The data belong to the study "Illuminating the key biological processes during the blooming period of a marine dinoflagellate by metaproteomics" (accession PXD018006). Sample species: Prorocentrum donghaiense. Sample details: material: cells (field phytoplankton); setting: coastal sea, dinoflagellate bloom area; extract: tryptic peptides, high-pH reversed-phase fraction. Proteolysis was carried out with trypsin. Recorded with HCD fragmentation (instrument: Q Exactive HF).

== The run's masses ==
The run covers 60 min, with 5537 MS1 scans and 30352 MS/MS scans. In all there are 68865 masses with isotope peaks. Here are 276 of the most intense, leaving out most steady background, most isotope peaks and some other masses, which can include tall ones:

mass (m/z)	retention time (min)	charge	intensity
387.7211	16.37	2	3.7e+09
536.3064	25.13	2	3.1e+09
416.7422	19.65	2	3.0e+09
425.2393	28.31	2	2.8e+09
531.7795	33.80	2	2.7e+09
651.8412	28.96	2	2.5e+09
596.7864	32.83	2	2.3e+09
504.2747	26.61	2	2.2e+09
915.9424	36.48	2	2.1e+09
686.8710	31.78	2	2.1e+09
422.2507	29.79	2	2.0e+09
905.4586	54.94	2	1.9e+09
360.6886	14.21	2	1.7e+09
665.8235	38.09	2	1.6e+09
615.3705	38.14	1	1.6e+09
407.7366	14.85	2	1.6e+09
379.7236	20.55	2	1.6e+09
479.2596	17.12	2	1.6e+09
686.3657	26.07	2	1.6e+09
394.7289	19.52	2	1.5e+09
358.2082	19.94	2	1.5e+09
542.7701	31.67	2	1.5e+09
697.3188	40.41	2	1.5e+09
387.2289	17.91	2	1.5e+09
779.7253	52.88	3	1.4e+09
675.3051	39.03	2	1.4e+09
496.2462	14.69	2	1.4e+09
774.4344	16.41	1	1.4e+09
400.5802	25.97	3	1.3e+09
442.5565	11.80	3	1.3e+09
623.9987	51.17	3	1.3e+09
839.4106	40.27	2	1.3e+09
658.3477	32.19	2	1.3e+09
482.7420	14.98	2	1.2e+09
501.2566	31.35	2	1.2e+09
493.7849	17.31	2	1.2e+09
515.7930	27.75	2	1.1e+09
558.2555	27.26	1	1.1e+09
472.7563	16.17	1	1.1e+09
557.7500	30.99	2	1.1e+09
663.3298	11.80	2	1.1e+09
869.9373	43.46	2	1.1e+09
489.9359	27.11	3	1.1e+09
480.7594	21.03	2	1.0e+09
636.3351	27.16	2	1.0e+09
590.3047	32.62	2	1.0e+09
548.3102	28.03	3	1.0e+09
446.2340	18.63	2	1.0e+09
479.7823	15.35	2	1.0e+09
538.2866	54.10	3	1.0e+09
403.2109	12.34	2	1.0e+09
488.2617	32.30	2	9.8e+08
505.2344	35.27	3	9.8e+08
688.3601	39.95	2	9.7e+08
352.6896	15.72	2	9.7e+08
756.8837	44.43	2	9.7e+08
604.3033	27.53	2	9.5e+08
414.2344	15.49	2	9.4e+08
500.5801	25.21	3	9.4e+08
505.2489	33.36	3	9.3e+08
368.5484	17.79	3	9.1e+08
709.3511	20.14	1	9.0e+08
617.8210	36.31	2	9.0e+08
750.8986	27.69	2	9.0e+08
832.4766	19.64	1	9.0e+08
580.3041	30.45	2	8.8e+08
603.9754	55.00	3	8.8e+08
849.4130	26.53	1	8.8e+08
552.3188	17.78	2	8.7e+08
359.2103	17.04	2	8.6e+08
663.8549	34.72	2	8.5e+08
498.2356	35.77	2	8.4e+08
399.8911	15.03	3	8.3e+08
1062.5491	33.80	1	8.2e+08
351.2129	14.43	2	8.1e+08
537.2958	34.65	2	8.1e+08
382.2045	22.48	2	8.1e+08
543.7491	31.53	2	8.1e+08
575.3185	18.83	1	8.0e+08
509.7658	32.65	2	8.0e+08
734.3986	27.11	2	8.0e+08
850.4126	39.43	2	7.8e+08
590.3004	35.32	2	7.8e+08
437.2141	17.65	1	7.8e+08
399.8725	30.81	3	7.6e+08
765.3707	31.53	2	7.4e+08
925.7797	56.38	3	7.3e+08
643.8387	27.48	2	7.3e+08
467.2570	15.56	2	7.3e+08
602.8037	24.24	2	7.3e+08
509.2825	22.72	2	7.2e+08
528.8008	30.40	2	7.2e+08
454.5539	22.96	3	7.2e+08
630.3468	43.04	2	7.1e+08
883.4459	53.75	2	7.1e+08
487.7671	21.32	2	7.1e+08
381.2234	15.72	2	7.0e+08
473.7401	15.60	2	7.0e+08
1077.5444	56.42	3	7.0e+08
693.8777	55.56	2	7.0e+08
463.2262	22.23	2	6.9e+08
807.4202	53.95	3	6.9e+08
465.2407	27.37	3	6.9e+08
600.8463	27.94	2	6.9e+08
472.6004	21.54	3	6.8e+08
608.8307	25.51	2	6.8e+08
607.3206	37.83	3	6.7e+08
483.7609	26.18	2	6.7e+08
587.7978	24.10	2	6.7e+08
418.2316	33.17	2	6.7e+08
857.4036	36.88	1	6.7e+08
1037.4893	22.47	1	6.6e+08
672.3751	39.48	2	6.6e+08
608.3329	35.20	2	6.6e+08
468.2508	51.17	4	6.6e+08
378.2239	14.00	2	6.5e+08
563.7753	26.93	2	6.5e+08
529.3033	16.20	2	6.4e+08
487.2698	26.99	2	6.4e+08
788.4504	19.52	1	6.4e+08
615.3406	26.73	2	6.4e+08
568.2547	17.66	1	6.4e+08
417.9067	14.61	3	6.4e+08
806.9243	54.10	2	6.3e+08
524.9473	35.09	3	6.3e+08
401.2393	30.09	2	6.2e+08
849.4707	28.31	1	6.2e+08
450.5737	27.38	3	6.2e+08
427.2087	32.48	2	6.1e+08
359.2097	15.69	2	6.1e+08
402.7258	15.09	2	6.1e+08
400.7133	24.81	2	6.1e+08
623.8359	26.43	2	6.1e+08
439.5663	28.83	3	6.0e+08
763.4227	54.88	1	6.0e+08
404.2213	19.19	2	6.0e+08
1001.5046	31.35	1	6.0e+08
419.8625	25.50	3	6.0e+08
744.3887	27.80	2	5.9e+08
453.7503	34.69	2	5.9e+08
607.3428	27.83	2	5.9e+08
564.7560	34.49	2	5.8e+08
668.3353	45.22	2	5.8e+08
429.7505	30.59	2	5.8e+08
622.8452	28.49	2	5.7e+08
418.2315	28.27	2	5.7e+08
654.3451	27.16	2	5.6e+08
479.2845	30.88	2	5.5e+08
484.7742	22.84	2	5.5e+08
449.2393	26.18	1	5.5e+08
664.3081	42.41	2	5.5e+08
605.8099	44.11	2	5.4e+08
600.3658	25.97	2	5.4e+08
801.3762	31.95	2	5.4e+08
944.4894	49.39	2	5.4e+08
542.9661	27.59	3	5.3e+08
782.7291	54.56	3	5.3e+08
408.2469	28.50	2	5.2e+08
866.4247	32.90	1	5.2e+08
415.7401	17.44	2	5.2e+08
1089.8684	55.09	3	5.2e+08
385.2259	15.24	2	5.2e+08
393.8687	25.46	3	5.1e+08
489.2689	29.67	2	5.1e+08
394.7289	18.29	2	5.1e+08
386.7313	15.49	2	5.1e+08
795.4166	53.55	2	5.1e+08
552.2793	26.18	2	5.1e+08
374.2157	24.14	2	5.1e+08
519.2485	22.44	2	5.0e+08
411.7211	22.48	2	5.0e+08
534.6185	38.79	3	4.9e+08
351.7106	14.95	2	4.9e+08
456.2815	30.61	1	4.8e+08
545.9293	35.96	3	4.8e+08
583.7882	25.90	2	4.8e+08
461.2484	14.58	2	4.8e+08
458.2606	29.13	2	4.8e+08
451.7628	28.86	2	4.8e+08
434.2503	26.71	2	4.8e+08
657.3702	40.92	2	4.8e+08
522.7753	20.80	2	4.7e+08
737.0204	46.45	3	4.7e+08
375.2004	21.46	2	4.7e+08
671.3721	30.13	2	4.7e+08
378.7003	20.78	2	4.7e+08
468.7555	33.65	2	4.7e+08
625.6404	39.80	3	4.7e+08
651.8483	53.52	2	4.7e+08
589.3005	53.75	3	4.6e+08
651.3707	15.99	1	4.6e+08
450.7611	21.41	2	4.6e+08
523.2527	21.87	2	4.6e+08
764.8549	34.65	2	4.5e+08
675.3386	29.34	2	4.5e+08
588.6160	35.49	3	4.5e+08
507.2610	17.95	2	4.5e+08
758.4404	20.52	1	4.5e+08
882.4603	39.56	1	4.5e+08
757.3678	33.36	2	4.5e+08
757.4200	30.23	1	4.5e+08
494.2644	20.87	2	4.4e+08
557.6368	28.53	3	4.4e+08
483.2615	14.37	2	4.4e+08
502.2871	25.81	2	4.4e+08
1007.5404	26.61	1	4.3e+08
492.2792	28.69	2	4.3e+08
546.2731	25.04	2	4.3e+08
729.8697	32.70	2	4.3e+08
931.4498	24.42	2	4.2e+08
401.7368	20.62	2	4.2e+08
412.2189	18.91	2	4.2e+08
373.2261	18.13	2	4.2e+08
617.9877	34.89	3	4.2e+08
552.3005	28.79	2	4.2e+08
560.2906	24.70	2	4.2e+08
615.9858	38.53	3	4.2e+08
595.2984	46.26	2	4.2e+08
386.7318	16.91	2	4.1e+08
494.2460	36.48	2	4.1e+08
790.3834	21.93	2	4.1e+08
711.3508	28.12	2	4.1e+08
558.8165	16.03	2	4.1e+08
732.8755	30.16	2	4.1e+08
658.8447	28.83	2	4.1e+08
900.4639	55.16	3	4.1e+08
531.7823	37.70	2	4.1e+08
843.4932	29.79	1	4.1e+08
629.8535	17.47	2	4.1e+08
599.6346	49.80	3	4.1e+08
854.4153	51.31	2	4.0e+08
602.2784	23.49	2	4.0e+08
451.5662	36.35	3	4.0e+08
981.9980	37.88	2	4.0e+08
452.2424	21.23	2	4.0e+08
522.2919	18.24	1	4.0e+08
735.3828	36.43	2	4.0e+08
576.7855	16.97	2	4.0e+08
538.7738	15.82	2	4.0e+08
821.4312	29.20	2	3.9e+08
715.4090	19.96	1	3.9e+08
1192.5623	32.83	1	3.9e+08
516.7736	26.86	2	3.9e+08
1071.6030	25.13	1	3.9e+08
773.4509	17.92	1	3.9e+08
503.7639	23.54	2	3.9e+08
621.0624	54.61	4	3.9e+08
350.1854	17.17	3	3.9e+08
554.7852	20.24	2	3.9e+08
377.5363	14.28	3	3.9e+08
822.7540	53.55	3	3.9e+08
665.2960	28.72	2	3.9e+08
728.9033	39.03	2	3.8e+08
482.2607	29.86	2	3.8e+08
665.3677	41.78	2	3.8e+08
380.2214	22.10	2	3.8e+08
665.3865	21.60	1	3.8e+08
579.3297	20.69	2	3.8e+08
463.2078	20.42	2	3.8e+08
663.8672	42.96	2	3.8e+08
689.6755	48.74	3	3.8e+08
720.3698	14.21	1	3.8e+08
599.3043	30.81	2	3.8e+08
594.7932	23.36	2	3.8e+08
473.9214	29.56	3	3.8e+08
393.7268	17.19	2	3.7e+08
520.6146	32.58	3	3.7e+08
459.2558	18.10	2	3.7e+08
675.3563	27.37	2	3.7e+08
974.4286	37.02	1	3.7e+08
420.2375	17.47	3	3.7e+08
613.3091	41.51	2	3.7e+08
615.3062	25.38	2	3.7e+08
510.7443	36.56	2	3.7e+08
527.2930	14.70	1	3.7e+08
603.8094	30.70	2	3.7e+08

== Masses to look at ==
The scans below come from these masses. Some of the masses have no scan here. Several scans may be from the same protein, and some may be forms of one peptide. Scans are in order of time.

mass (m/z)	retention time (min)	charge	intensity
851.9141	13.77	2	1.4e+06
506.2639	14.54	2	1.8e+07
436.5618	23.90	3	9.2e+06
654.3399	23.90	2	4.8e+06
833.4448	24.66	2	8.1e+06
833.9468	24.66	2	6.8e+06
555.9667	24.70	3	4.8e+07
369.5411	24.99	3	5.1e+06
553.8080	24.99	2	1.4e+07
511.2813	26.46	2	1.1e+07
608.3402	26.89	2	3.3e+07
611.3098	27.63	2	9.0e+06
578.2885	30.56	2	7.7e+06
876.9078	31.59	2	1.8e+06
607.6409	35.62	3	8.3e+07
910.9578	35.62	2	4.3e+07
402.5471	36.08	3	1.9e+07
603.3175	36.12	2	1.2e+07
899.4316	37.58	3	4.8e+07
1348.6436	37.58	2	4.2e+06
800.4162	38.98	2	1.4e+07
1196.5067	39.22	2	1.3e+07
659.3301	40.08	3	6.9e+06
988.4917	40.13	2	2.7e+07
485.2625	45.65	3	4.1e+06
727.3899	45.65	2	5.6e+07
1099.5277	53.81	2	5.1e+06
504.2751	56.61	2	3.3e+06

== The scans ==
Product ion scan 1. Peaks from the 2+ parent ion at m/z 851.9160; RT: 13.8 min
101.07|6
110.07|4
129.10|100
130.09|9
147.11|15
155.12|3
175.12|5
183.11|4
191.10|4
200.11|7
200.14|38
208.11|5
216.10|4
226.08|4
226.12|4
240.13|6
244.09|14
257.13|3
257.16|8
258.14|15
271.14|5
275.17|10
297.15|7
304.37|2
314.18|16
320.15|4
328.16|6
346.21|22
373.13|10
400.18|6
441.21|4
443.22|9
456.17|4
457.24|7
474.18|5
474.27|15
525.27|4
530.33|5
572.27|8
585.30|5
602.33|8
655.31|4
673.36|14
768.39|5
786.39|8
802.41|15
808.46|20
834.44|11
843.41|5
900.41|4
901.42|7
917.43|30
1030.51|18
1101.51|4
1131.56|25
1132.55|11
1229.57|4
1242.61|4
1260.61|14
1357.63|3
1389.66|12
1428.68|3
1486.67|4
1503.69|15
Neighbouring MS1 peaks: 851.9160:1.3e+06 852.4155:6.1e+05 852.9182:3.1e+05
Sequence: AKNEETIDEAQQAQK, probability 0.99
Fragment annotation: 101.07 is Q immonium | 129.10 is y1-H2O | 130.09 is y1-NH3 | 147.11 is y1 | 183.11 is b2-NH3 | 200.11 is int AQ | 200.14 is b2 | 216.10 is int NE-CO | 226.08 is int NE-H2O | 244.09 is int NE | 257.13 is int QQ | 257.16 is y2-H2O | 258.14 is y2-NH3 | 275.17 is y2 | 297.15 is b3-NH3 | 314.18 is b3 | 328.16 is int AQQ | 346.21 is y3 | 373.13 is int NEE | 443.22 is b4 | 457.24 is y4-NH3 | 474.18 is int NEET | 474.27 is y4 | 572.27 is b5 | 585.30 is y5-NH3 | 602.33 is y5 | 655.31 is b6-H2O | 673.36 is y6 | 768.39 is b7-H2O | 786.39 is b7 | 802.41 is y7 | 843.41 is precursor-NH3(2+) | 900.41 is y8-NH3 | 901.42 is b8 | 917.43 is y8 | 1030.51 is y9 | 1101.51 is b10 | 1131.56 is y10 | 1229.57 is b11 | 1242.61 is y11-H2O | 1260.61 is y11 | 1357.63 is b12 | 1389.66 is y12 | 1486.67 is y13-NH3 | 1503.69 is y13

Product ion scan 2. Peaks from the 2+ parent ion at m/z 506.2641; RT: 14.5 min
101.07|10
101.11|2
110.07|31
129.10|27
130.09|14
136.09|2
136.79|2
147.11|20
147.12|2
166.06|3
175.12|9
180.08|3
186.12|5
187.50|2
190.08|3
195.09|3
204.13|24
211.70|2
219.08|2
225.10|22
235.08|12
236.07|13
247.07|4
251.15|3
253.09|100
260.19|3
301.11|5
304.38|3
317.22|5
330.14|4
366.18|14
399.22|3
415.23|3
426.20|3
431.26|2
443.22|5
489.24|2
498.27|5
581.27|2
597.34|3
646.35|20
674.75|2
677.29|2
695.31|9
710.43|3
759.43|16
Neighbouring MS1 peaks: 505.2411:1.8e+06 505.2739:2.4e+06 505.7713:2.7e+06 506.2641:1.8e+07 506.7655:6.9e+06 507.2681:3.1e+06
Sequence: DHLGSANIGK, probability 0.99
Fragment annotation: 101.11 is K immonium | 110.07 is H immonium | 129.10 is y1-H2O | 130.09 is y1-NH3 | 147.11 is y1 | 186.12 is y2-H2O | 204.13 is y2 | 225.10 is a2 | 235.08 is b2-H2O | 251.15 is int HL | 253.09 is b2 | 317.22 is y3 | 330.14 is int GSAN | 366.18 is b3 | 431.26 is y4 | 581.27 is b6 | 646.35 is y7 | 695.31 is b7 | 759.43 is y8

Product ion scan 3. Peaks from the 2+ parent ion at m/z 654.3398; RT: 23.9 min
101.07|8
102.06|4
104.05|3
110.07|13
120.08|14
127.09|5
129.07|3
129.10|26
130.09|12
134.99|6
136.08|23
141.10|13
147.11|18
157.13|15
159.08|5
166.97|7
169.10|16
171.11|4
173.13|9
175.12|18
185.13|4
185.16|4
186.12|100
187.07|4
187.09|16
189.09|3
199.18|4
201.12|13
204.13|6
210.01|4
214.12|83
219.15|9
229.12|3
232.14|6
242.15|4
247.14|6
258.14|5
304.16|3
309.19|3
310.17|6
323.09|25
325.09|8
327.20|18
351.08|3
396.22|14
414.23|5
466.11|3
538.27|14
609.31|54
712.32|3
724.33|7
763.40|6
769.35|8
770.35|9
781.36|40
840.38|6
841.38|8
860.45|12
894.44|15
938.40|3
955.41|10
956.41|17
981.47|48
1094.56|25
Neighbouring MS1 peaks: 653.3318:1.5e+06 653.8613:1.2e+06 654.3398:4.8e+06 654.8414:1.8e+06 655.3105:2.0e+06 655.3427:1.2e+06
Sequence: NVISIGDAPHER, probability 0.99
Fragment annotation: 102.06 is E immonium | 110.07 is H immonium | 141.10 is int AP-CO | 159.08 is int DA-CO | 169.10 is int AP | 171.11 is int IG | 173.13 is int IS-CO | 175.12 is y1 | 186.12 is a2 | 187.07 is int DA | 201.12 is int IS | 214.12 is b2 | 258.14 is int SIG | 304.16 is y2 | 309.19 is b3-H2O | 310.17 is b3-NH3 | 327.20 is b3 | 396.22 is b4-H2O | 414.23 is b4 | 538.27 is y4 | 609.31 is y5 | 724.33 is y6 | 781.36 is y7 | 894.44 is y8 | 981.47 is y9 | 1094.56 is y10

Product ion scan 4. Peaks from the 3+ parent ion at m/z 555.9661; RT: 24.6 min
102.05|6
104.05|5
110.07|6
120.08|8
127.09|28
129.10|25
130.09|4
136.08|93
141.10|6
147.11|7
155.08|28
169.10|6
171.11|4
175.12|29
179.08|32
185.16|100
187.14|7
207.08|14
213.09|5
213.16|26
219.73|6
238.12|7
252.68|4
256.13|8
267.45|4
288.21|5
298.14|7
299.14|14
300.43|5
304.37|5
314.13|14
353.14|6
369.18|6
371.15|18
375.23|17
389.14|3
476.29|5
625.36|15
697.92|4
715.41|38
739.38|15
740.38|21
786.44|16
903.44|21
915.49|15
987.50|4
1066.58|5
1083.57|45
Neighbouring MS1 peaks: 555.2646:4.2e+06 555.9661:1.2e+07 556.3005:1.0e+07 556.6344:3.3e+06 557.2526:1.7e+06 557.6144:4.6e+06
Sequence: VLGPTDPAEAPKDSLR, probability 0.95
Fragment annotation: 102.05 is E immonium | 175.12 is y1 | 185.16 is a2 | 213.16 is b2 | 238.12 is int GPT-H2O | 256.13 is int GPT | 288.21 is y2 | 314.13 is int PTD | 369.18 is int PAEA | 371.15 is int GPTD | 375.23 is y3 | 715.41 is y6 | 786.44 is y7 | 915.49 is y8 | 1083.57 is y10

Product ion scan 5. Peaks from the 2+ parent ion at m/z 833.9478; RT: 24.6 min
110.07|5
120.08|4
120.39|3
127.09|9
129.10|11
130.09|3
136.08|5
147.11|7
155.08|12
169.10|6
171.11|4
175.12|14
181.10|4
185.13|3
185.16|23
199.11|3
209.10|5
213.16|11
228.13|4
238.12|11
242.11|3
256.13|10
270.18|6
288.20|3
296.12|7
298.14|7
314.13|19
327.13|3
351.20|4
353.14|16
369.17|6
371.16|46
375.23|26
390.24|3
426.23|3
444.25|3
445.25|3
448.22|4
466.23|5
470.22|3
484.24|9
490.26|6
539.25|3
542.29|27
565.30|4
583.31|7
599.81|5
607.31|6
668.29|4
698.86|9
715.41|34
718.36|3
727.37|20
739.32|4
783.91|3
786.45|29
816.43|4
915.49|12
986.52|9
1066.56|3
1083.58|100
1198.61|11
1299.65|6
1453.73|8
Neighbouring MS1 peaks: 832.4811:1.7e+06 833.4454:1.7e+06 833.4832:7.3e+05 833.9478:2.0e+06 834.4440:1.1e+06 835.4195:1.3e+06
Sequence: VLGPTDPAEAPKDSLR selected as M+1, probability 0.99
Fragment annotation: 127.09 is int GP-CO | 155.08 is int GP | 169.10 is int PA | 171.11 is int LG | 175.12 is y1 | 181.10 is int PT-H2O | 185.16 is a2 | 199.11 is int PT | 213.16 is b2 | 238.12 is int GPT-H2O | 256.13 is int GPT | 270.18 is b3 | 288.20 is y2 | 296.12 is int PTD-H2O | 298.14 is int PAE | 314.13 is int PTD | 371.16 is int GPTD | 375.23 is y3 | 426.23 is int EAPK | 444.25 is int KDSL | 466.23 is int PAEAP | 490.26 is y4 | 542.29 is y10(2+) | 565.30 is b6-H2O | 583.31 is b6 | 599.81 is y11(2+) | 698.86 is y13(2+) | 715.41 is y6 | 718.36 is y14-H2O(2+) | 727.37 is y14(2+) | 783.91 is y15(2+) | 786.45 is y7 | 915.49 is y8 | 986.52 is y9 | 1066.56 is y10-NH3 | 1083.58 is y10 | 1198.61 is y11 | 1299.65 is y12 | 1453.73 is y14

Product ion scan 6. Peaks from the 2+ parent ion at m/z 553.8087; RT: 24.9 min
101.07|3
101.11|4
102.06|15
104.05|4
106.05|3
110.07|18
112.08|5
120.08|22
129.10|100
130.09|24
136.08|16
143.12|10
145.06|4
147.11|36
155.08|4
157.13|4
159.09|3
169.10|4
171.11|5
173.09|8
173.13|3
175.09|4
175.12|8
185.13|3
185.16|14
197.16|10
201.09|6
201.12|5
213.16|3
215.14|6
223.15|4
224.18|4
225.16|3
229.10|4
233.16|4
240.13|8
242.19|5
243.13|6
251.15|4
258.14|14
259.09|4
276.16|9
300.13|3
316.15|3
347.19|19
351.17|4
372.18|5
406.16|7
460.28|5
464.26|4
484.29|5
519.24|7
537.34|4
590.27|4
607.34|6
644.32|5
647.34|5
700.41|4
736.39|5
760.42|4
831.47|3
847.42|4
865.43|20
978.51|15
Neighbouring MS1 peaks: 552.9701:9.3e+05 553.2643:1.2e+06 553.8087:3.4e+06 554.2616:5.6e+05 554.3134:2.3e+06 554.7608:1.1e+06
Sequence: KLEEFIAEK, probability 0.99
Fragment annotation: 101.11 is a1 | 102.06 is E immonium | 120.08 is F immonium | 129.10 is y1-H2O | 130.09 is y1-NH3 | 147.11 is y1 | 224.18 is b2-H2O | 225.16 is b2-NH3 | 242.19 is b2 | 258.14 is y2-H2O | 276.16 is y2 | 347.19 is y3 | 372.18 is int LEE | 406.16 is int EEF | 460.28 is y4 | 519.24 is int LEEF | 607.34 is y5 | 647.34 is b5 | 736.39 is y6 | 760.42 is b6 | 831.47 is b7 | 847.42 is y7-H2O | 865.43 is y7 | 978.51 is y8

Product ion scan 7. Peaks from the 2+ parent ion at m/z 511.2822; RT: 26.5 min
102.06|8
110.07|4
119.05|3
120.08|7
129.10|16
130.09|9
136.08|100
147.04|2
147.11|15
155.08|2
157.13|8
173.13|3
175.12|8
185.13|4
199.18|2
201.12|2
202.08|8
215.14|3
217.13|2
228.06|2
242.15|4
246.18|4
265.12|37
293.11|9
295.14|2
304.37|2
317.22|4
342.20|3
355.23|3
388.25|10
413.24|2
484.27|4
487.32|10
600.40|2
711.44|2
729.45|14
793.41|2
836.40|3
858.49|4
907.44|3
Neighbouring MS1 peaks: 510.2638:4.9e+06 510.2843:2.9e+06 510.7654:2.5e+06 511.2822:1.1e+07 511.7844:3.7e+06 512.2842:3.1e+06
Sequence: YEEIVAAVK, probability 0.99
Fragment annotation: 102.06 is E immonium | 129.10 is y1-H2O | 130.09 is y1-NH3 | 136.08 is Y immonium | 147.11 is y1 | 242.15 is int VAA | 246.18 is y2 | 265.12 is a2 | 293.11 is b2 | 317.22 is y3 | 342.20 is int EIV | 355.23 is int IVAA | 388.25 is y4 | 413.24 is int EIVA | 487.32 is y5 | 600.40 is y6 | 711.44 is y7-H2O | 729.45 is y7 | 858.49 is y8

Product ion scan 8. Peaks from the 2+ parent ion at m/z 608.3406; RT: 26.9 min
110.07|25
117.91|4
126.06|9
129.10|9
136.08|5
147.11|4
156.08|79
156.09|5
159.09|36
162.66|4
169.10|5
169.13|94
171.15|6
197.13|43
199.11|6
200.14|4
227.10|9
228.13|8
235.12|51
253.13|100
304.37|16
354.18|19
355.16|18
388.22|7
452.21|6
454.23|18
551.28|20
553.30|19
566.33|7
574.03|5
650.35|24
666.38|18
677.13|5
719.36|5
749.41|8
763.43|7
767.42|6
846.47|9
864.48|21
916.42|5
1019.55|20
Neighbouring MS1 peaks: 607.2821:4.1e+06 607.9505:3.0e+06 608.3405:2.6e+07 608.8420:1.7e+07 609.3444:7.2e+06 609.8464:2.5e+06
Sequence: VPPEQVVITPH, probability 0.99
Fragment annotation: 110.07 is H immonium | 156.08 is y1 | 169.13 is a2 | 197.13 is b2 | 199.11 is int TP | 200.14 is int QV-CO | 227.10 is int PE | 228.13 is int QV | 235.12 is y2-H2O | 253.13 is y2 | 354.18 is y3 | 355.16 is int PEQ | 452.21 is int PPEQ | 454.23 is int PEQV | 551.28 is b5 | 553.30 is int PEQVV | 566.33 is y5 | 650.35 is b6 | 666.38 is int PEQVVI | 749.41 is b7 | 1019.55 is y9

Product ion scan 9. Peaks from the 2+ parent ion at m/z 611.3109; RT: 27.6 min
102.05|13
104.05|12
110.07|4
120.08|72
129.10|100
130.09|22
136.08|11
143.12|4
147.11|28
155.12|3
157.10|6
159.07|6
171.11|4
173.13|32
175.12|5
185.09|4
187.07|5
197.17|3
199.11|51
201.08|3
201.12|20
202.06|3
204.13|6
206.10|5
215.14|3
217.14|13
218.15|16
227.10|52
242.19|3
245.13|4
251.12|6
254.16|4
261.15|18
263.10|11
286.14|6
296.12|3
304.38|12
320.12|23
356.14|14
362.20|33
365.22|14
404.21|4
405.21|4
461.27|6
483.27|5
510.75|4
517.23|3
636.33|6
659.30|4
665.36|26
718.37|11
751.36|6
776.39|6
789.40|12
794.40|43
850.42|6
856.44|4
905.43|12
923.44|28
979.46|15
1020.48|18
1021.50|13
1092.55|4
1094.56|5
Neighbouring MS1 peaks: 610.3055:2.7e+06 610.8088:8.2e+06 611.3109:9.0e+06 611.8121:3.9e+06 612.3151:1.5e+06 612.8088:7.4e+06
Sequence: LSPEEGFVTGGK selected as M+1, probability 0.99
Fragment annotation: 102.05 is E immonium | 120.08 is F immonium | 129.10 is y1-H2O | 130.09 is y1-NH3 | 147.11 is y1 | 157.10 is int SP-CO | 159.07 is int TG | 173.13 is a2 | 185.09 is int SP | 187.07 is int EG | 199.11 is int PE-CO | 201.12 is b2 | 204.13 is y2 | 227.10 is int PE | 261.15 is y3 | 356.14 is int PEE | 362.20 is y4 | 405.21 is int GFVT | 461.27 is y5 | 510.75 is y10(2+) | 659.30 is int PEEGFV | 665.36 is y7 | 776.39 is y8-H2O | 794.40 is y8 | 905.43 is y9-H2O | 923.44 is y9

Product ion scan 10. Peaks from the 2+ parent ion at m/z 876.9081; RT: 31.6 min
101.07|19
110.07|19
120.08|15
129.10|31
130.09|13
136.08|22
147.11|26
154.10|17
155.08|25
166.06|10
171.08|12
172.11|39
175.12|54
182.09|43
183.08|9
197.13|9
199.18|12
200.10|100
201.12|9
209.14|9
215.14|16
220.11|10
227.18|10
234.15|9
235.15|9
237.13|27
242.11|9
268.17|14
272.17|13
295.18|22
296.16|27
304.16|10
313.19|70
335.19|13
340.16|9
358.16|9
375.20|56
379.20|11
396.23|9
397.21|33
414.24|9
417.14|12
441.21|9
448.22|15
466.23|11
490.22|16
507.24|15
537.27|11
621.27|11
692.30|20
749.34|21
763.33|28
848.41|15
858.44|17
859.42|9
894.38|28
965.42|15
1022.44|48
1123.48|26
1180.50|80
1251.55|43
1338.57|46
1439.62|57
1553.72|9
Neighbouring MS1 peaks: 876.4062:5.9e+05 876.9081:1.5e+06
Sequence: QAITSAGSGSM(ox)AALDAER selected as M+1, probability 0.90
Fragment annotation: 101.07 is a1 | 172.11 is a2 | 175.12 is y1 | 182.09 is b2-H2O | 183.08 is b2-NH3 | 197.13 is int IT-H2O | 200.10 is b2 | 215.14 is int IT | 295.18 is b3-H2O | 296.16 is b3-NH3 | 304.16 is y2 | 313.19 is b3 | 375.20 is y3 | 396.23 is b4-H2O | 397.21 is b4-NH3 | 414.24 is b4 | 490.22 is y4 | 1180.50 is y12 | 1251.55 is y13 | 1338.57 is y14 | 1439.62 is y15

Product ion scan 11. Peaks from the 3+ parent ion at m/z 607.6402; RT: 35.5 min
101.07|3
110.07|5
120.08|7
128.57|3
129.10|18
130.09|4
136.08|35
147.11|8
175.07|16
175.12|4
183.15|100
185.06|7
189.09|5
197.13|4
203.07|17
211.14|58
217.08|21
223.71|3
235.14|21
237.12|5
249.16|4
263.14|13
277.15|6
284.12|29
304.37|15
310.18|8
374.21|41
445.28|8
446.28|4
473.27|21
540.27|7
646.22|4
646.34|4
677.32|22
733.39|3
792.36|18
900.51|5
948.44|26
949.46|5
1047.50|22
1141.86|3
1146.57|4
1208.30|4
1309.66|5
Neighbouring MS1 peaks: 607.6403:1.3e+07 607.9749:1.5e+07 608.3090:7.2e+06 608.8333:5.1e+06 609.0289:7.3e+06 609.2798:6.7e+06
Sequence: DSVPIYVVGVN(deam)HTEYK, probability 0.99
Fragment annotation: 110.07 is H immonium | 129.10 is y1-H2O | 130.09 is y1-NH3 | 136.08 is Y immonium | 147.11 is y1 | 175.07 is a2 | 185.06 is b2-H2O | 203.07 is b2 | 284.12 is b3-H2O | 310.18 is y2 | 374.21 is int PIY | 473.27 is int VPIY | 540.27 is y4 | 677.32 is y5 | 792.36 is y6 | 948.44 is y8 | 1047.50 is y9 | 1146.57 is y10 | 1309.66 is y11

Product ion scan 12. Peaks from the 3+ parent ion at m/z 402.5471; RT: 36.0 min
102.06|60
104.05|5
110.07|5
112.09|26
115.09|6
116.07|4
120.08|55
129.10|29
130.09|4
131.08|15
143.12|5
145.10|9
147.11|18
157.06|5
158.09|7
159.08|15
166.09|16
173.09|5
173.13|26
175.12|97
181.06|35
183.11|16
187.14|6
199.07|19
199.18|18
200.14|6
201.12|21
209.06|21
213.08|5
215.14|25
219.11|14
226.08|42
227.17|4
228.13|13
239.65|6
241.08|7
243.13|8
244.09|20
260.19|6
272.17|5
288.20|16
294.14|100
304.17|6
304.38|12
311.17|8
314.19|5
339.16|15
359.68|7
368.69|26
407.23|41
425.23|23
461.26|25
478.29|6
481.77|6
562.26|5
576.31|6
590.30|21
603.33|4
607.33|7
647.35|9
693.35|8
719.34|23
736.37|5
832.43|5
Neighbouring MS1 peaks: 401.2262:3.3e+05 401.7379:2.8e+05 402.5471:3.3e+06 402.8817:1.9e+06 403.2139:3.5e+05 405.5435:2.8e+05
Sequence: ENLLEEFRR, probability 0.99
Fragment annotation: 102.06 is a1 | 112.09 is R-NH3 immonium | 120.08 is F immonium | 158.09 is y1-NH3 | 175.12 is y1 | 199.18 is int LL-CO | 200.14 is int NL-CO | 215.14 is int LE-CO | 226.08 is b2-H2O | 227.17 is int LL | 228.13 is int NL | 239.65 is y3(2+) | 243.13 is int LE | 244.09 is b2 | 304.17 is y4(2+) | 314.19 is y2-NH3 | 339.16 is b3-H2O | 359.68 is y5-H2O(2+) | 368.69 is y5(2+) | 425.23 is y6(2+) | 461.26 is y3-NH3 | 478.29 is y3 | 481.77 is y7(2+) | 562.26 is int EEFR | 590.30 is y4-NH3 | 607.33 is y4 | 719.34 is y5-NH3 | 736.37 is y5 | 832.43 is y6-NH3

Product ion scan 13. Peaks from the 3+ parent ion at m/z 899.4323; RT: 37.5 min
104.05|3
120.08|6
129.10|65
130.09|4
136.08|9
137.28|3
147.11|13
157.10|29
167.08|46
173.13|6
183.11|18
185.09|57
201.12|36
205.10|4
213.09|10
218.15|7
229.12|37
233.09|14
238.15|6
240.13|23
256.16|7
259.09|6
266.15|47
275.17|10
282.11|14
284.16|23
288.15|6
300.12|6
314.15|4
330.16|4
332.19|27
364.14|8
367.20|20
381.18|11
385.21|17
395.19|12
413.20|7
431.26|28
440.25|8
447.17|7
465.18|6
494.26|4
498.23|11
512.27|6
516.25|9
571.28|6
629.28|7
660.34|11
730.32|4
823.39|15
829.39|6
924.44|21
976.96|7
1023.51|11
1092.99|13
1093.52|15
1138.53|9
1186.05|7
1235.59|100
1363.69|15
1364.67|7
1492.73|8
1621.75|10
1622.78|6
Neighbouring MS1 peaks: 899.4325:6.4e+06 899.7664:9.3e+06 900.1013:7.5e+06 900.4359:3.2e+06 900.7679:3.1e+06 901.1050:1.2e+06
Sequence: IDPSVTMMTVEEKPDVTYNDVGGAK, probability 0.99
Fragment annotation: 104.05 is M immonium | 129.10 is y1-H2O | 130.09 is y1-NH3 | 136.08 is Y immonium | 147.11 is y1 | 157.10 is int VG | 167.08 is int PS-H2O | 185.09 is int PS | 201.12 is a2 | 205.10 is int TM-CO | 213.09 is int DP | 218.15 is y2 | 229.12 is b2 | 233.09 is int TM | 259.09 is int EE | 266.15 is int PSV-H2O | 275.17 is y3 | 282.11 is int DPS-H2O | 284.16 is int PSV | 288.15 is int SVT | 300.12 is int DPS | 330.16 is int TVE | 332.19 is y4 | 364.14 is int TMM | 385.21 is a4 | 395.19 is b4-H2O | 413.20 is b4 | 431.26 is y5 | 440.25 is int KPDV | 465.18 is int TMMT | 494.26 is b5-H2O | 512.27 is b5 | 516.25 is int PSVTM | 660.34 is y7 | 823.39 is y8 | 924.44 is y9 | 976.96 is y18(2+) | 1023.51 is y10 | 1138.53 is y11 | 1186.05 is y22(2+) | 1235.59 is y12 | 1363.69 is y13 | 1492.73 is y14 | 1621.75 is y15

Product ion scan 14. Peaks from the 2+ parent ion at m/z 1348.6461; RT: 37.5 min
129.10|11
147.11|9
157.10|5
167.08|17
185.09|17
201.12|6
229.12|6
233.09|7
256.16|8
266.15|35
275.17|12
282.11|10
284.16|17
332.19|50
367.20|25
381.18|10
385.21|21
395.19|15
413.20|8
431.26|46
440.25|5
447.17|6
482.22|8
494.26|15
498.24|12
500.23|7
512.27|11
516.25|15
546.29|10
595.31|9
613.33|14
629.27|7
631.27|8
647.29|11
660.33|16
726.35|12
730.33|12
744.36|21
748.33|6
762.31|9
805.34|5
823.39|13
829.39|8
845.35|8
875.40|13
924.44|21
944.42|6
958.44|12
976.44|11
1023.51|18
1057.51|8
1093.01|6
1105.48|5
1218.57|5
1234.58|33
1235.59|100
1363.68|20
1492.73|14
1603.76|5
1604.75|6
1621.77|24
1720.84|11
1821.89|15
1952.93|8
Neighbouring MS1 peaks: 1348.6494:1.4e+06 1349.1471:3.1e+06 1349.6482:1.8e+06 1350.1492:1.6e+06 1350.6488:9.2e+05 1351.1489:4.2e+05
The same neutral mass as scan 13, in a different charge state and at about the same time. Shared peaks include scan 13's y7, y8, y9, y10, y12, y13, y14 and y15.
Sequence: IDPSVTMMTVEEKPDVTYNDVGGAK, probability 0.99
Fragment annotation: 129.10 is y1-H2O | 147.11 is y1 | 157.10 is int VG | 167.08 is int PS-H2O | 185.09 is int PS | 201.12 is a2 | 229.12 is b2 | 233.09 is int TM | 266.15 is int PSV-H2O | 275.17 is y3 | 284.16 is int PSV | 332.19 is y4 | 385.21 is a4 | 395.19 is b4-H2O | 413.20 is b4 | 431.26 is y5 | 440.25 is int KPDV | 494.26 is b5-H2O | 512.27 is b5 | 516.25 is int PSVTM | 546.29 is y6 | 595.31 is b6-H2O | 647.29 is int PSVTMM | 660.33 is y7 | 726.35 is b7-H2O | 744.36 is b7 | 823.39 is y8 | 875.40 is b8 | 924.44 is y9 | 958.44 is b9-H2O | 976.44 is b9 | 1023.51 is y10 | 1057.51 is b10-H2O | 1093.01 is y20(2+) | 1218.57 is y12-NH3 | 1234.58 is y23(2+) | 1235.59 is y12 | 1363.68 is y13 | 1492.73 is y14 | 1603.76 is y15-H2O | 1604.75 is y15-NH3 | 1621.77 is y15 | 1720.84 is y16 | 1821.89 is y17 | 1952.93 is y18

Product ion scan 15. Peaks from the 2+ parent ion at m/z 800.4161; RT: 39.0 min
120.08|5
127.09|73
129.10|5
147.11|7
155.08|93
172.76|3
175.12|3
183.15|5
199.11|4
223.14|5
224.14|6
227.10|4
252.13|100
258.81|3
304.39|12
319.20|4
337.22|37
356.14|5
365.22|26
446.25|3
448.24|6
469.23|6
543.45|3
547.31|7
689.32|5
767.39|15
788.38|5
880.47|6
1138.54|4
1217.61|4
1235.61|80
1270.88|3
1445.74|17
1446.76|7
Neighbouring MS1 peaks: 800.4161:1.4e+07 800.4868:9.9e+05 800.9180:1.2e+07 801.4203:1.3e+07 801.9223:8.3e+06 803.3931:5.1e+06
Sequence: GPPLPEELGYVE(me)SAK, probability 0.40; another sequence or form, probability 0.60
Fragment annotation: 127.09 is a2 | 129.10 is y1-H2O | 147.11 is y1 | 155.08 is b2 | 199.11 is int PE-CO | 224.14 is a3 | 227.10 is int PE | 252.13 is b3 | 337.22 is a4 | 356.14 is int PEE | 365.22 is b4 | 448.24 is y4 | 469.23 is int LPEE | 547.31 is y5 | 767.39 is y7 | 880.47 is y8 | 1217.61 is y11-H2O | 1235.61 is y11 | 1445.74 is y13

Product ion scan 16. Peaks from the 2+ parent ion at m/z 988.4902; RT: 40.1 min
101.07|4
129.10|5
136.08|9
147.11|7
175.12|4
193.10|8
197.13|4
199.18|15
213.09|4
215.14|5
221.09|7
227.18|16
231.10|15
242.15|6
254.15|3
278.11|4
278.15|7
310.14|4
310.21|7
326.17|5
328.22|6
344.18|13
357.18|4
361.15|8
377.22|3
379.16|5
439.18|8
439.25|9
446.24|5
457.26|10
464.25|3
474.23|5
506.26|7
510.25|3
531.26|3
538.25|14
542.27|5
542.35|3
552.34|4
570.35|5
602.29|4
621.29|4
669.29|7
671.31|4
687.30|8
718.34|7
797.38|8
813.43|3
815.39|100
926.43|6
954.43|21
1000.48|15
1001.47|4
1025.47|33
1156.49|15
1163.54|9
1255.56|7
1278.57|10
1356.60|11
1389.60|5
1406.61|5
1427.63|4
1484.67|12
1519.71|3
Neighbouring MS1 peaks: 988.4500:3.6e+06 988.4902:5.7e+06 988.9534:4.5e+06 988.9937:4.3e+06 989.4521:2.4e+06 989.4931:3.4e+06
Sequence: LLTELQDYGQPPDEVMK, probability 0.99
Fragment annotation: 101.07 is Q immonium | 129.10 is y1-H2O | 136.08 is Y immonium | 147.11 is y1 | 193.10 is int YG-CO | 197.13 is int LT-H2O | 199.18 is a2 | 213.09 is int PD | 215.14 is int LT | 221.09 is int YG | 227.18 is b2 | 231.10 is int TE | 242.15 is int LQ | 278.15 is y2 | 310.14 is int PPD | 310.21 is b3-H2O | 326.17 is int LTE-H2O | 328.22 is b3 | 344.18 is int LTE | 357.18 is int LQD | 377.22 is y3 | 439.18 is int PPDE | 439.25 is b4-H2O | 457.26 is b4 | 506.26 is y4 | 538.25 is int PPDEV | 542.35 is a5 | 552.34 is b5-H2O | 570.35 is b5 | 621.29 is y5 | 669.29 is int PPDEVM | 718.34 is y6 | 797.38 is y7-H2O | 813.43 is b7 | 815.39 is y7 | 926.43 is y8-NH3 | 1000.48 is y9 | 1163.54 is y10 | 1278.57 is y11 | 1389.60 is y12-NH3 | 1406.61 is y12 | 1519.71 is y13

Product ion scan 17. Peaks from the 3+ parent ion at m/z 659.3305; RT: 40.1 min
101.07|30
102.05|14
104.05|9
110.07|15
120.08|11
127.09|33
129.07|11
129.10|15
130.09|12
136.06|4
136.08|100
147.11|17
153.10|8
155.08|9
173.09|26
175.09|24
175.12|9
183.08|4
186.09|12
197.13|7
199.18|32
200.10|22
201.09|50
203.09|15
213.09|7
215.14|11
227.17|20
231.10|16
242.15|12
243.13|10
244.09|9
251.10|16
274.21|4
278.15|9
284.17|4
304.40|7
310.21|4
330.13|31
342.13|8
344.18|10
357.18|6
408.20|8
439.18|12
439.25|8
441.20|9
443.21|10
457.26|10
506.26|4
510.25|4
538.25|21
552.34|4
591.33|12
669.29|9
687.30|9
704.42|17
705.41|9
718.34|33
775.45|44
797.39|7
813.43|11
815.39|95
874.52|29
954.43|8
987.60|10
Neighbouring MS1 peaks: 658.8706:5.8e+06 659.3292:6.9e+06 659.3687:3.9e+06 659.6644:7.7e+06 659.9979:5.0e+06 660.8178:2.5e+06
The same neutral mass as scan 16, at another charge and at about the same time. Shared peaks include scan 16's b2, b4, b7, y1, y2, y4, y6 and y7.
Sequence: LLTELQDYGQPPDEVMK, probability 0.99
Fragment annotation: 101.07 is Q immonium | 102.05 is E immonium | 104.05 is M immonium | 129.10 is y1-H2O | 130.09 is y1-NH3 | 136.08 is Y immonium | 147.11 is y1 | 199.18 is a2 | 227.17 is b2 | 278.15 is y2 | 310.21 is b3-H2O | 342.13 is int PDE | 344.18 is int LTE | 357.18 is int LQD | 408.20 is y7(2+) | 439.18 is int PPDE | 439.25 is b4-H2O | 441.20 is int PDEV | 457.26 is b4 | 506.26 is y4 | 538.25 is int PPDEV | 552.34 is b5-H2O | 669.29 is int PPDEVM | 718.34 is y6 | 797.39 is y7-H2O | 813.43 is b7 | 815.39 is y7

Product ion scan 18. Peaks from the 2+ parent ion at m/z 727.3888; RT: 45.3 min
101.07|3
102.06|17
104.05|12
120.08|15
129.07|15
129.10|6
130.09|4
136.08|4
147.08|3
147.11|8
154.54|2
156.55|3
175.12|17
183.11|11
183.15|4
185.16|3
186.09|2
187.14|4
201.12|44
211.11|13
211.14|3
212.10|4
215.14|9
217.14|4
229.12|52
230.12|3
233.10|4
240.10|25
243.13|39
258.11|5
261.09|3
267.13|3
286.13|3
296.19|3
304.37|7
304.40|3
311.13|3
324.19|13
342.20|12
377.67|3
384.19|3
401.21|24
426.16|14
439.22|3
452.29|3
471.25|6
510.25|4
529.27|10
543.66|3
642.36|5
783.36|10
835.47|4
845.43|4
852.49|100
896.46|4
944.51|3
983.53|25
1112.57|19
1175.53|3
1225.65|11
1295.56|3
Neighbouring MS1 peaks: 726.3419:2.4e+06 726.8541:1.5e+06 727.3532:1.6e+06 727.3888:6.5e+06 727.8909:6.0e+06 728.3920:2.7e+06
Sequence: EVIEMPLLQPER, probability 0.99
Fragment annotation: 101.07 is Q immonium | 102.06 is a1 | 104.05 is M immonium | 175.12 is y1 | 183.15 is int PL-CO | 201.12 is a2 | 211.11 is b2-H2O | 211.14 is int PL | 215.14 is int IE-CO | 229.12 is b2 | 233.10 is int EM-CO | 243.13 is int IE | 261.09 is int EM | 324.19 is b3-H2O | 342.20 is b3 | 384.19 is y3-NH3 | 401.21 is y3 | 452.29 is int PLLQ | 471.25 is b4 | 529.27 is y4 | 642.36 is y5 | 835.47 is y7-NH3 | 852.49 is y7 | 983.53 is y8 | 1112.57 is y9 | 1225.65 is y10

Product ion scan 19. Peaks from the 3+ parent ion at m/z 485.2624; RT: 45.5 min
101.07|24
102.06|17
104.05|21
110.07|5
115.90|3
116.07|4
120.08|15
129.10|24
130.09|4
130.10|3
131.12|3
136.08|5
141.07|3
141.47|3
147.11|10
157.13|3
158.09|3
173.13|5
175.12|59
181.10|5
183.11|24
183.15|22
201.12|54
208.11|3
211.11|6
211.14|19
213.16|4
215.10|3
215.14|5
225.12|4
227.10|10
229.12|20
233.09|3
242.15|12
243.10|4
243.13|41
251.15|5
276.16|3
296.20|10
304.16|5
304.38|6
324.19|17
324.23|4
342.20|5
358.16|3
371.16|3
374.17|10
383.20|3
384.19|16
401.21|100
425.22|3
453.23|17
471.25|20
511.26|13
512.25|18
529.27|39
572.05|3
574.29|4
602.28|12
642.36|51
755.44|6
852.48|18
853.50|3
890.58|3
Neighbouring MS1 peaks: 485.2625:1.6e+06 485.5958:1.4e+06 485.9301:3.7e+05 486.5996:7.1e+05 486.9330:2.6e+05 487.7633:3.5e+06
The same neutral mass as scan 18, at another charge and at about the same time. Shared peaks include that scan's b2, b3, b4, y1, y3, y4, y5 and y7.
Sequence: EVIEMPLLQPER, probability 0.99
Fragment annotation: 101.07 is Q immonium | 102.06 is a1 | 104.05 is M immonium | 158.09 is y1-NH3 | 175.12 is y1 | 183.15 is int PL-CO | 201.12 is a2 | 211.11 is b2-H2O | 211.14 is int PL | 213.16 is int VI | 215.14 is int IE-CO | 225.12 is int IE-H2O | 227.10 is int PE | 229.12 is b2 | 242.15 is int LQ | 243.13 is int IE | 304.16 is y2 | 324.19 is b3-H2O | 324.23 is int PLL | 342.20 is b3 | 374.17 is int IEM | 383.20 is y3-H2O | 384.19 is y3-NH3 | 401.21 is y3 | 453.23 is b4-H2O | 471.25 is b4 | 511.26 is y4-H2O | 512.25 is y4-NH3 | 529.27 is y4 | 574.29 is a5 | 602.28 is b5 | 642.36 is y5 | 755.44 is y6 | 852.48 is y7

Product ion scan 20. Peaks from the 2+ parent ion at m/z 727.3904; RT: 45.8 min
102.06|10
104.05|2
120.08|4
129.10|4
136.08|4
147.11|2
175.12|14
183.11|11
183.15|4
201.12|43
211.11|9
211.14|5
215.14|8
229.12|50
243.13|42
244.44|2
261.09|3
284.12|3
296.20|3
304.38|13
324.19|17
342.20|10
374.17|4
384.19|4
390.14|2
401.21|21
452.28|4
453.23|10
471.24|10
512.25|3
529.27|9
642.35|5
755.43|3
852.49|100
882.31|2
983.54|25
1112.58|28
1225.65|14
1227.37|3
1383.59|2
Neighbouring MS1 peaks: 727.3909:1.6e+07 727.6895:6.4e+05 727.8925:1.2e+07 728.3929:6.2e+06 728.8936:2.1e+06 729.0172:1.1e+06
The same neutral mass as scan 19, in a different charge state and at about the same time. The peaks in common include that scan's b3, b4, y1, y3, y4, y5, y6 and y7.
Sequence: EVIEMPLLQPER, probability 0.99
Fragment annotation: 102.06 is a1 | 104.05 is M immonium | 175.12 is y1 | 183.15 is int PL-CO | 201.12 is a2 | 211.11 is b2-H2O | 211.14 is int PL | 215.14 is int IE-CO | 229.12 is b2 | 243.13 is int IE | 261.09 is int EM | 324.19 is b3-H2O | 342.20 is b3 | 374.17 is int IEM | 384.19 is y3-NH3 | 401.21 is y3 | 452.28 is int PLLQ | 453.23 is b4-H2O | 471.24 is b4 | 512.25 is y4-NH3 | 529.27 is y4 | 642.35 is y5 | 755.43 is y6 | 852.49 is y7 | 983.54 is y8 | 1112.58 is y9 | 1225.65 is y10

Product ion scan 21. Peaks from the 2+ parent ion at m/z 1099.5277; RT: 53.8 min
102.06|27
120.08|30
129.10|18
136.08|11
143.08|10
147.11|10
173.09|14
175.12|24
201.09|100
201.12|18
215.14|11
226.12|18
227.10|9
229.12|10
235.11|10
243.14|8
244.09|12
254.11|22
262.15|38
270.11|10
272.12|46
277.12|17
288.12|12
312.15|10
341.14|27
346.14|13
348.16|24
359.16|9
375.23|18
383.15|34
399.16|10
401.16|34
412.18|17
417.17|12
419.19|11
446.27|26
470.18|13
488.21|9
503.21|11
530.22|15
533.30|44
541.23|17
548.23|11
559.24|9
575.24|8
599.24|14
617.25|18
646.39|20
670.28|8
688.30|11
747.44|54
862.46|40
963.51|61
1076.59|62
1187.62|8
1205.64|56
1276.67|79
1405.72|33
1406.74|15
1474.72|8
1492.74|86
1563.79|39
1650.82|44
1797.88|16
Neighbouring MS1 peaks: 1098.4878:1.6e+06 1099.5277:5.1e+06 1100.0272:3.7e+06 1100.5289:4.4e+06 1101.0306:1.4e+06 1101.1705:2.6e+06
Sequence: EAAEFSASEAELTDTLSALSR, probability 0.75; another sequence or form, probability 0.25
Fragment annotation: 102.06 is a1 | 120.08 is F immonium | 143.08 is int AA | 173.09 is a2 | 175.12 is y1 | 201.09 is b2 | 215.14 is int LT | 235.11 is int FS | 243.14 is int EL | 254.11 is b3-H2O | 262.15 is y2 | 270.11 is int ASE-H2O | 272.12 is b3 | 277.12 is int EF | 288.12 is int ASE | 348.16 is int AEF | 359.16 is int ASEA | 375.23 is y3 | 383.15 is b4-H2O | 401.16 is b4 | 419.19 is int AAEF | 446.27 is y4 | 530.22 is b5-H2O | 533.30 is y5 | 548.23 is b5 | 617.25 is b6-H2O | 646.39 is y6 | 688.30 is b7-H2O | 747.44 is y7 | 862.46 is y8 | 963.51 is y9 | 1076.59 is y10 | 1187.62 is y11-H2O | 1205.64 is y11 | 1276.67 is y12 | 1405.72 is y13 | 1492.74 is y14 | 1563.79 is y15 | 1650.82 is y16 | 1797.88 is y17

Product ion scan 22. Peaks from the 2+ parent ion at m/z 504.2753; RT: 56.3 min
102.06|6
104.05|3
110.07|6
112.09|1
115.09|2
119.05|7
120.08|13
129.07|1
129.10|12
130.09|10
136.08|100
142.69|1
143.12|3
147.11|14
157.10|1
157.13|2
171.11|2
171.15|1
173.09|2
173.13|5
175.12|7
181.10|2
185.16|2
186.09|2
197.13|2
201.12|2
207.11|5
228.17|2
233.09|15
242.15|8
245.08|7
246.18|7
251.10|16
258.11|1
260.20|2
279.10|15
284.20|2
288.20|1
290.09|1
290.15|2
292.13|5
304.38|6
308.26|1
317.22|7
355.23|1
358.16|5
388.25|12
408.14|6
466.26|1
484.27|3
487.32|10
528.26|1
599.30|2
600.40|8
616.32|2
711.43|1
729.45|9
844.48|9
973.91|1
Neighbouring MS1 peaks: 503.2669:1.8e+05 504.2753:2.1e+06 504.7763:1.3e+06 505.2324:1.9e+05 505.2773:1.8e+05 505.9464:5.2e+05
Sequence: unidentified

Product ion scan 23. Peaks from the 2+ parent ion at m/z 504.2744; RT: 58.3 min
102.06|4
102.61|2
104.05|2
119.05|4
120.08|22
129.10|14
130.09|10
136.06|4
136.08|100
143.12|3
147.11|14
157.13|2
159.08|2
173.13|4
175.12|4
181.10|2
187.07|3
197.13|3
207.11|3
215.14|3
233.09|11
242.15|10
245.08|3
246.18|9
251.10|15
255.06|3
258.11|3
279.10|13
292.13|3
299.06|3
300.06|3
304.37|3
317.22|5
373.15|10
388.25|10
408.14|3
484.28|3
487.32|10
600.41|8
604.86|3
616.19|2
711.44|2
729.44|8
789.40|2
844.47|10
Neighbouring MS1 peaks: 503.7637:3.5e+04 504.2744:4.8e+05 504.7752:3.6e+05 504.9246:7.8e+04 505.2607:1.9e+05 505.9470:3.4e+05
Sequence: unidentified

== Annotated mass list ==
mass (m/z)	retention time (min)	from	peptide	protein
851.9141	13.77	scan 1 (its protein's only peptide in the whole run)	AKNEETIDEAQQAQK	Uncharacterized protein (A0ABN9WRS9) (rests on one peptide)
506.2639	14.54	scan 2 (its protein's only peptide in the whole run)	DHLGSANIGK	Uncharacterized protein (A0ABN9WPY8) (rests on one peptide)
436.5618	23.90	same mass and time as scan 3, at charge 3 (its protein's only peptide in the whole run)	NVISIGDAPHER	Hexosyltransferase (A0ABN9X1P6) (rests on one peptide)
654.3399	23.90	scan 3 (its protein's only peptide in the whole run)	NVISIGDAPHER	Hexosyltransferase (A0ABN9X1P6) (rests on one peptide)
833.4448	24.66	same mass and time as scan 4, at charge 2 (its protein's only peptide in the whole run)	VLGPTDPAEAPKDSLR	a variant or close relative of Nucleoside-diphosphate kinase (A0ABN9RCM9) (rests on one peptide)
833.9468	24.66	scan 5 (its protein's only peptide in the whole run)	VLGPTDPAEAPKDSLR selected as M+1	a variant or close relative of Nucleoside-diphosphate kinase (A0ABN9RCM9) (rests on one peptide)
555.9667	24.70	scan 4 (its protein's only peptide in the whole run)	VLGPTDPAEAPKDSLR	a variant or close relative of Nucleoside-diphosphate kinase (A0ABN9RCM9) (rests on one peptide)
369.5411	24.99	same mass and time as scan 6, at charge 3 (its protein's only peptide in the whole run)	KLEEFIAEK	fumarate hydratase (A0ABN9SH53) (rests on one peptide)
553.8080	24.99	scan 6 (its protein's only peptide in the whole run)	KLEEFIAEK	fumarate hydratase (A0ABN9SH53) (rests on one peptide)
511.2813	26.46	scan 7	YEEIVAAVK	a variant or close relative of Glyceraldehyde-3-phosphate dehydrogenase (A0ABN9T6D3)
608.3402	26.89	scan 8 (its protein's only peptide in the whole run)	VPPEQVVITPH	D-isomer specific 2-hydroxyacid dehydrogenase NAD-binding domain-containing protein (A0ABN9XXY3) (rests on one peptide)
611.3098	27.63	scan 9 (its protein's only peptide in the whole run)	LSPEEGFVTGGK selected as M+1	GST C-terminal domain-containing protein (A0ABN9VB81) (rests on one peptide)
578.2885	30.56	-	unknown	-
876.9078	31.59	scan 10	QAITSAGSGSM(ox)AALDAER selected as M+1	Thioredoxin domain-containing protein (A0ABN9VJM3)
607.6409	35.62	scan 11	DSVPIYVVGVN(deam)HTEYK	Glyceraldehyde-3-phosphate dehydrogenase (A0ABN9T6D3)
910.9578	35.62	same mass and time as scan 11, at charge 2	DSVPIYVVGVN(deam)HTEYK	Glyceraldehyde-3-phosphate dehydrogenase (A0ABN9T6D3)
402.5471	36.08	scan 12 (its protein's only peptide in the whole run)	ENLLEEFRR	SAP domain-containing protein (A0ABN9UDY6) (rests on one peptide)
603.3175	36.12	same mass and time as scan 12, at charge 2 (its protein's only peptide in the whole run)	ENLLEEFRR	SAP domain-containing protein (A0ABN9UDY6) (rests on one peptide)
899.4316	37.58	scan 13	IDPSVTMMTVEEKPDVTYNDVGGAK	AAA+ ATPase domain-containing protein (A0ABN9TWX9)
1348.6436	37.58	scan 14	IDPSVTMMTVEEKPDVTYNDVGGAK	AAA+ ATPase domain-containing protein (A0ABN9TWX9)
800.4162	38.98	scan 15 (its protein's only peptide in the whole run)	GPPLPEELGYVE(me)SAK (only a guess)	Uncharacterized protein (A0ABN9PB20), if the peptide is right (rests on one peptide)
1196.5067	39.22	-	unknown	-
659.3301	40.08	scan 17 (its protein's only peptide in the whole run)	LLTELQDYGQPPDEVMK	Peroxin-19 (A0ABN9TS63) (rests on one peptide)
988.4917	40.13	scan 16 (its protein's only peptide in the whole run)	LLTELQDYGQPPDEVMK	Peroxin-19 (A0ABN9TS63) (rests on one peptide)
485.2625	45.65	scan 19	EVIEMPLLQPER	AAA+ ATPase domain-containing protein (A0ABN9TWX9)
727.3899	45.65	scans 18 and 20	EVIEMPLLQPER	AAA+ ATPase domain-containing protein (A0ABN9TWX9)
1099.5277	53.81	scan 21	EAAEFSASEAELTDTLSALSR (uncertain)	-
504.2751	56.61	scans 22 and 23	unknown	-

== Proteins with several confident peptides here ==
- Scans 7 and 11: 2 peptides of Glyceraldehyde-3-phosphate dehydrogenase (PCOR1329_LOCUS36024, A0ABN9T6D3, Prorocentrum cordatum) or of its close relatives.
- Scans 13, 14, 18, 19 and 20: 2 peptides of AAA+ ATPase domain-containing protein (PCOR1329_LOCUS42811, A0ABN9TWX9, Prorocentrum cordatum). These scans cover residues 217-241 and 249-260 of its 493 residues.